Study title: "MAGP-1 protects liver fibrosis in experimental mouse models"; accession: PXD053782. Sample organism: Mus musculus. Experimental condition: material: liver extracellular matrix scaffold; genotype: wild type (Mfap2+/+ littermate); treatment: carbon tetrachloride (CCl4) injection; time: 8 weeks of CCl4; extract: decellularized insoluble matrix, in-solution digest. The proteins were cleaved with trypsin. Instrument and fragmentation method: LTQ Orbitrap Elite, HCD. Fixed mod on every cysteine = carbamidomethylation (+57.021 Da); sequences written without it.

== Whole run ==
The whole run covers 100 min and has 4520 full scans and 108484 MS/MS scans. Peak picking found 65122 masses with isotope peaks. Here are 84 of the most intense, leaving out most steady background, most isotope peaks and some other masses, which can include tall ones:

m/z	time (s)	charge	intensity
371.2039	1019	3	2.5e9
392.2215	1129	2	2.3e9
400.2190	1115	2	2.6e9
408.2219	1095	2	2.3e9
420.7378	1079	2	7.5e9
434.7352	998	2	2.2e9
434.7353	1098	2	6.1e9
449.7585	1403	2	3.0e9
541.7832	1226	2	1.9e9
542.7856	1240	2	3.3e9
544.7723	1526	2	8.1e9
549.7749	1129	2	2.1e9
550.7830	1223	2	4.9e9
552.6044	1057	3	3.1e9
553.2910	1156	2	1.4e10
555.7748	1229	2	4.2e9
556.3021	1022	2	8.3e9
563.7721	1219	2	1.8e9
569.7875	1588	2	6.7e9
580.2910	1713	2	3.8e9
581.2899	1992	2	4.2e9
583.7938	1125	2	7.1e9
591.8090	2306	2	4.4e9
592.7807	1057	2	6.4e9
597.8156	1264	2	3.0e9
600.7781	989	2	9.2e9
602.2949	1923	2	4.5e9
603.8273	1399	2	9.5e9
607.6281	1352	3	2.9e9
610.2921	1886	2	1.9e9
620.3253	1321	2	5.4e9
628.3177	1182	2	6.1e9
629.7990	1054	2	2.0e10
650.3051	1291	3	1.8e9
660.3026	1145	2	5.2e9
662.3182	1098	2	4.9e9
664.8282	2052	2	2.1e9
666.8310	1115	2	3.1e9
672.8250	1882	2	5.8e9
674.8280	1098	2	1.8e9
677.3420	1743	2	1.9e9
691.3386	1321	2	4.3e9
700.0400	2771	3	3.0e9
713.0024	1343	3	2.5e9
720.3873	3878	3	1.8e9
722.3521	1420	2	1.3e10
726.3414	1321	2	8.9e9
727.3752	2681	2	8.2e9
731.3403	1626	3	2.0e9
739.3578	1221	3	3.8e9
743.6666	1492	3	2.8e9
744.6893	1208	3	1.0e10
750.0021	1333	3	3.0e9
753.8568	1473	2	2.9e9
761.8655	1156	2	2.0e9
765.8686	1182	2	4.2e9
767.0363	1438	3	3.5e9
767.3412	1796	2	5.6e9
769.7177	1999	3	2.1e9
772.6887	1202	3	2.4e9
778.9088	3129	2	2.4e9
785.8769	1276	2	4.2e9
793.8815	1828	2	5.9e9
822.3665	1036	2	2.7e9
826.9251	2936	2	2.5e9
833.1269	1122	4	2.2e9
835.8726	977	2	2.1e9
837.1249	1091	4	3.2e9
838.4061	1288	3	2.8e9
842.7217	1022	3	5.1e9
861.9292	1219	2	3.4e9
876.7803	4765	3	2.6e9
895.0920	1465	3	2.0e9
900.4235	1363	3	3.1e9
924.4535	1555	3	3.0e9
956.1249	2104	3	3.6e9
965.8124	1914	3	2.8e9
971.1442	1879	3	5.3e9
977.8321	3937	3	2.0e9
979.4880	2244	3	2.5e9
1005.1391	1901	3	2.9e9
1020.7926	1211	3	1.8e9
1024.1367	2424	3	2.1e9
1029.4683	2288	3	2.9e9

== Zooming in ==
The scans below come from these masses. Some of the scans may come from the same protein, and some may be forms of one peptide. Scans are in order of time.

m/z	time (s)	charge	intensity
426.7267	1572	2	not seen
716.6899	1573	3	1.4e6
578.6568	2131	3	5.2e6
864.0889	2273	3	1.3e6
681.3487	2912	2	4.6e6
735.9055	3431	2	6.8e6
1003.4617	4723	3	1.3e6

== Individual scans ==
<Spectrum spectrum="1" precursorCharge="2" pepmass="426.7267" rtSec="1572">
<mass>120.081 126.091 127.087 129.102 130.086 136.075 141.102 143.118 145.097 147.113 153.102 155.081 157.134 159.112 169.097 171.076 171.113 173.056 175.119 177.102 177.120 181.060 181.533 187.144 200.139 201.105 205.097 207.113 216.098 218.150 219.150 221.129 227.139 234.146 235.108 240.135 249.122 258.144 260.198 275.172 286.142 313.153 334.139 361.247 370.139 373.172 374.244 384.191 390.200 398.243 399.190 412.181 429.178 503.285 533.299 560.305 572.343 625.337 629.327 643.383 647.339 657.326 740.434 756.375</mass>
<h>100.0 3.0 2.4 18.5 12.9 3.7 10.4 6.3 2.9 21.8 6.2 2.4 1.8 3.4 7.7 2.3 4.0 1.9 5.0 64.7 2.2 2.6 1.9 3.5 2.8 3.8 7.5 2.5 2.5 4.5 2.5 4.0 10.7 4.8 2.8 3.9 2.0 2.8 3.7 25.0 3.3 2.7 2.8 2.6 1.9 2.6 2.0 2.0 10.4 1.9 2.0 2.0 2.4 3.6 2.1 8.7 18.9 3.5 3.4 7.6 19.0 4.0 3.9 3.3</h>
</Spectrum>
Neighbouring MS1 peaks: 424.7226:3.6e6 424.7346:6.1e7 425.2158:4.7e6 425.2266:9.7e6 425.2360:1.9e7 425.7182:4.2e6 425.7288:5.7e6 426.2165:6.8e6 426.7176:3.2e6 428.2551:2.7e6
Peptide: ENTFTIK (moderate)
Fragment assignments: 120.08 [immonium F], 129.10 [y1-H2O+], 130.09 [y1-NH3+], 147.11 [y1+], 216.10 [a2+], 260.20 [y2+], 361.25 [y3+]
Looks chimeric with: GFSGLDGAK [z=2] - 205.10 [b2+], 218.15 [y2+], 275.17 [y3+], 390.20 [y4+], 503.29 [y5+], 560.31 [y6+], 647.34 [y7+]

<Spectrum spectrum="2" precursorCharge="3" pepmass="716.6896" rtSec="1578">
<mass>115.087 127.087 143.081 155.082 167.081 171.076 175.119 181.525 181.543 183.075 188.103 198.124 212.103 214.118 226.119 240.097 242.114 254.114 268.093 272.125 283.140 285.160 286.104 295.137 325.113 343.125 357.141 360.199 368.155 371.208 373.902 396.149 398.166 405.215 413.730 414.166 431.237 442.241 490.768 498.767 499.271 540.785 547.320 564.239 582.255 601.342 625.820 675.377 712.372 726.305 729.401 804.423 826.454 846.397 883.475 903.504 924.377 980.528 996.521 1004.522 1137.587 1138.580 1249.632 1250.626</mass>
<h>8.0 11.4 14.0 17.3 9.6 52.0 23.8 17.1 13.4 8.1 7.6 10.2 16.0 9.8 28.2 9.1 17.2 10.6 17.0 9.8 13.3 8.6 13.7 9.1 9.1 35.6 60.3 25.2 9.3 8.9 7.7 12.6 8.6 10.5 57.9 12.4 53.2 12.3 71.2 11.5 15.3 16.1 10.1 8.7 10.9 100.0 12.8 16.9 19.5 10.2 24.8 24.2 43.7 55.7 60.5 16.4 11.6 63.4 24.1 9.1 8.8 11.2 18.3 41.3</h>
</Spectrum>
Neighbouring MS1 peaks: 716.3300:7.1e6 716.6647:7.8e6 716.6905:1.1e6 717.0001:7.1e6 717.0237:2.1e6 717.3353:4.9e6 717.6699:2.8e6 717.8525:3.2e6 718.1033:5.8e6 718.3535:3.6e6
Peptide: RVN[+0.9840]ASTTDPNSTVEQSALTR (strong)
Fragment assignments: 175.12 [y1+], 371.21 [b3+], 442.24 [b4+], 547.32 [y5+], 675.38 [y6+], 804.42 [y7+], 846.40 [b8+]

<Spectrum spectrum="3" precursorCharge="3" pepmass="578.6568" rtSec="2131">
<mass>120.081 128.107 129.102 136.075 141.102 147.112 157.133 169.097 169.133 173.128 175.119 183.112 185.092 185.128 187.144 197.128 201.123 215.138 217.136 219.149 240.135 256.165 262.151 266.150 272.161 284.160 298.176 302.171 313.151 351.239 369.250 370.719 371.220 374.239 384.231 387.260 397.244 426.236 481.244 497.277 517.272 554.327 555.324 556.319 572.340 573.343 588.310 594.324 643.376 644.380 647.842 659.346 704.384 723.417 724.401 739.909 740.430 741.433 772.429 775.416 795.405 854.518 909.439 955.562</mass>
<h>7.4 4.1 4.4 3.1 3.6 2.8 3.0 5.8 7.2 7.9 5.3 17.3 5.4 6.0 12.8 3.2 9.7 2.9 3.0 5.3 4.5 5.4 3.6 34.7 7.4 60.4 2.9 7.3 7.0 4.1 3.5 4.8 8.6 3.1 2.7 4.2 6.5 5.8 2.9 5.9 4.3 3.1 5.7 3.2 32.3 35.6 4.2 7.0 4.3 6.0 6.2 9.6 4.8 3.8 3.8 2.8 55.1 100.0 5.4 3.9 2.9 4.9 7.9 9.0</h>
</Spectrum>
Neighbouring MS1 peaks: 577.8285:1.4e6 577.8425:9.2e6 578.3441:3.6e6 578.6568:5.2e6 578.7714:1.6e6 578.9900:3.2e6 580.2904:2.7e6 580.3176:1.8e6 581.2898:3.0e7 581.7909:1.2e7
Peptide: LAAALTAEPEPERPLR (strong)
Fragment assignments: 157.13 [a2+], 175.12 [y1+], 185.13 [b2+], 256.17 [b3+], 384.23 [y6++], 497.28 [y8++], 588.31 [y10-H2O++], 647.84 [y11++], 704.38 [y12++], 739.91 [y13++], 775.42 [y14++]

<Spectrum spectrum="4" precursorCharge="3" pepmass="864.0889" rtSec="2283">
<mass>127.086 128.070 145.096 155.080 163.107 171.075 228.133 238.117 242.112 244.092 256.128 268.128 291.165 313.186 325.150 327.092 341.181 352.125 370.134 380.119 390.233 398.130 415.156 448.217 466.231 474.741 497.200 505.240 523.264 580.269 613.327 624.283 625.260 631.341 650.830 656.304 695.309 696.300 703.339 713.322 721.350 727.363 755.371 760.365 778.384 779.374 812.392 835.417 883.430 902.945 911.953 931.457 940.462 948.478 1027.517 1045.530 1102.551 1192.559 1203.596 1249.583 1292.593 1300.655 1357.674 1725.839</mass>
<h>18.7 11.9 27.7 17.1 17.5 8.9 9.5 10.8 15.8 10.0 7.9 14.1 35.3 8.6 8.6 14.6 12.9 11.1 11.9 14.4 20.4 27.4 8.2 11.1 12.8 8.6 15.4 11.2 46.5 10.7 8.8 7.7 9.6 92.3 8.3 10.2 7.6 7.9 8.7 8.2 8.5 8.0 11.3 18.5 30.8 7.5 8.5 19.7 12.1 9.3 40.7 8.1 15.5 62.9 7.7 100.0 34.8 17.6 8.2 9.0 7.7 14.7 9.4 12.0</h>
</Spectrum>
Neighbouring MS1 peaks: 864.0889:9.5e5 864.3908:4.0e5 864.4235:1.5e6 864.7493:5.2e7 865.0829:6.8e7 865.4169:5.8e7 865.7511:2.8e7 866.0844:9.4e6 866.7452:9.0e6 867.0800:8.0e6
Peptide: no confident match

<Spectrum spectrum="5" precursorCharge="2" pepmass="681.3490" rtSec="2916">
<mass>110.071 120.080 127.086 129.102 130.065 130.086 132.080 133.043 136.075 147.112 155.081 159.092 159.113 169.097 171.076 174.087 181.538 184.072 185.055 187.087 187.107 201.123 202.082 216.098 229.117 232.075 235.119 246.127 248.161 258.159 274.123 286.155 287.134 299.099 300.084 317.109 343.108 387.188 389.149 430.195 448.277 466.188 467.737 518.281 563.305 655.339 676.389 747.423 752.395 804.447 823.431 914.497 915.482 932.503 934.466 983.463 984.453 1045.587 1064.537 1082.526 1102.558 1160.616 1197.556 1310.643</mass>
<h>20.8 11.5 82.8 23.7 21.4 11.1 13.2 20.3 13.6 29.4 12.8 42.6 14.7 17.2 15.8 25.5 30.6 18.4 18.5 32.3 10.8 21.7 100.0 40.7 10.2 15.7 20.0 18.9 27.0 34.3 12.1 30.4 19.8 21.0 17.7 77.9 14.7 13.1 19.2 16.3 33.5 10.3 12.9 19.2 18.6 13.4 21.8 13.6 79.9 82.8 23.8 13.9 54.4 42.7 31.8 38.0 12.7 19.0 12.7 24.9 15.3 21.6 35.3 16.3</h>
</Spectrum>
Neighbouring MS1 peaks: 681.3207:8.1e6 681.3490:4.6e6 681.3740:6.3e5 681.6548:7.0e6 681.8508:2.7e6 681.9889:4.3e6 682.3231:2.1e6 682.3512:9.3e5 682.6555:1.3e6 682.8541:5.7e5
Peptide: NSDIQGALDSITK (very strong)
Fragment assignments: 129.10 [y1-H2O+], 130.09 [y1-NH3+], 147.11 [y1+], 174.09 [a2+], 184.07 [b2-H2O+], 185.06 [b2-NH3+], 201.12 [int SI], 202.08 [b2+], 229.12 [int DI], 248.16 [y2+], 299.10 [b3-H2O+], 300.08 [b3-NH3+], 317.11 [b3+], 387.19 [int ALDS], 430.20 [b4+], 448.28 [y4+], 563.31 [y5+], 676.39 [y6+], 747.42 [y7+], 804.45 [y8+], 914.50 [y9-H2O+], 915.48 [y9-NH3+], 932.50 [y9+], 1045.59 [y10+], 1160.62 [y11+]
Looks chimeric with: VWSQACLDVCAPHLEEK [z=3] - 286.16 [b2+], 518.28 [y4+], 655.34 [y5+], 752.40 [y6+], 823.43 [y7+], 983.46 [y8+], 1082.53 [y9+], 1197.56 [y10+], 1310.64 [y11+]

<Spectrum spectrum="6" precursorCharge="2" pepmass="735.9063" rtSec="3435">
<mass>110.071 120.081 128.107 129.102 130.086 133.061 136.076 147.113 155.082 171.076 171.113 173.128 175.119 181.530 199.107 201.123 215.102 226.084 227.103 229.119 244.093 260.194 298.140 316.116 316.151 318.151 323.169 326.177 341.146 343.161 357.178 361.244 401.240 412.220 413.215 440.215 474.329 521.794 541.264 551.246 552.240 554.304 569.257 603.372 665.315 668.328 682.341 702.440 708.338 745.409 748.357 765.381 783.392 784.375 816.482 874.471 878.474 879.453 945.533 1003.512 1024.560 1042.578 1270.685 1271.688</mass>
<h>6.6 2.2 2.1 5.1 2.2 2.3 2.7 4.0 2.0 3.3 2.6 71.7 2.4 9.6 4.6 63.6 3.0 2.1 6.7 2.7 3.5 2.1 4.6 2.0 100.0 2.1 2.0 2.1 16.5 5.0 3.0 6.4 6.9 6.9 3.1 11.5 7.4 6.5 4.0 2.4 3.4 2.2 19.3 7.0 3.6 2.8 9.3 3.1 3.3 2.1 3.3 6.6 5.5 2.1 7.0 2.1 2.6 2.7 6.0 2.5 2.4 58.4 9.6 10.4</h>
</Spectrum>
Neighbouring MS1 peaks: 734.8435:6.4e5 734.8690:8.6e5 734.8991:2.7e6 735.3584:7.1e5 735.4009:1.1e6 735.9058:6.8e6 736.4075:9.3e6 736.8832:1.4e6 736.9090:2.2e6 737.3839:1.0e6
Peptide: TVDIPENVEITLK (very strong)
Fragment assignments: 129.10 [y1-H2O+], 130.09 [y1-NH3+], 147.11 [y1+], 173.13 [a2+], 199.11 [int PE-CO], 201.12 [b2+], 215.10 [int VD], 226.08 [int EN-H2O], 227.10 [int PE], 229.12 [int DI], 244.09 [int EN], 260.19 [y2+], 298.14 [b3-H2O+], 316.15 [b3+], 341.15 [int PEN], 343.16 [int ENV], 361.24 [y3+], 440.22 [int PENV], 474.33 [y4+], 521.79 [y9++], 569.26 [int PENVE], 603.37 [y5+], 682.34 [int PENVEI], 702.44 [y6+], 816.48 [y7+], 945.53 [y8+], 1024.56 [y9-H2O+], 1042.58 [y9+], 1270.69 [y11+], 1271.69 [y11+ iso1]

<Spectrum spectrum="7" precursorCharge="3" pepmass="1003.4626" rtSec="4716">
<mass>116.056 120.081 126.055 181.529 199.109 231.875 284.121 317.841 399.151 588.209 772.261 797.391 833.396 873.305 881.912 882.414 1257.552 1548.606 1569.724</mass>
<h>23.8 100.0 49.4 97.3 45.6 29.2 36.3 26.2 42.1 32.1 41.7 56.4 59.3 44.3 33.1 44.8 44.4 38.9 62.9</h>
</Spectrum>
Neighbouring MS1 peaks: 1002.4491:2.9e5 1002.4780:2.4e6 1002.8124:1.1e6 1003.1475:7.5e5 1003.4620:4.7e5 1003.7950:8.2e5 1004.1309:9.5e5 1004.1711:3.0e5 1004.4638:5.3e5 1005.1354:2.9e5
Peptide: TPADDEEDILFPPPTLTDEDFSPFGSR (weak)
Fragment assignments: 120.08 [immonium F], 199.11 [b2+], 399.15 [int PADD], 797.39 [y7+], 833.40 [y15++], 873.31 [b8+], 881.91 [y16++], 882.41 [y16++ iso1], 1257.55 [y11+]

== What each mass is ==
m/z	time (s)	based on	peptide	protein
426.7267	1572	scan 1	ENTFTIK (uncertain)	Elp2, if the peptide is right
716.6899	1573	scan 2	RVN[+0.9840]ASTTDPNSTVEQSALTR	Lamb1
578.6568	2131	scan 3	LAAALTAEPEPERPLR	Mocs3
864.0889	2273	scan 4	unlabelled	-
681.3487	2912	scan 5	NSDIQGALDSITK	Lamb1
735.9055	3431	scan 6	TVDIPENVEITLK	Rpl9
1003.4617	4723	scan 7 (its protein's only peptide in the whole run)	TPADDEEDILFPPPTLTDEDFSPFGSR (uncertain)	Washc2, if the peptide is right (rests on one peptide)

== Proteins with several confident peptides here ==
- Scans 2 and 5: 2 peptides of Laminin subunit beta-1 (Lamb1, P02469). These scans cover residues 1311-1323 and 1334-1353 of its 1786 residues.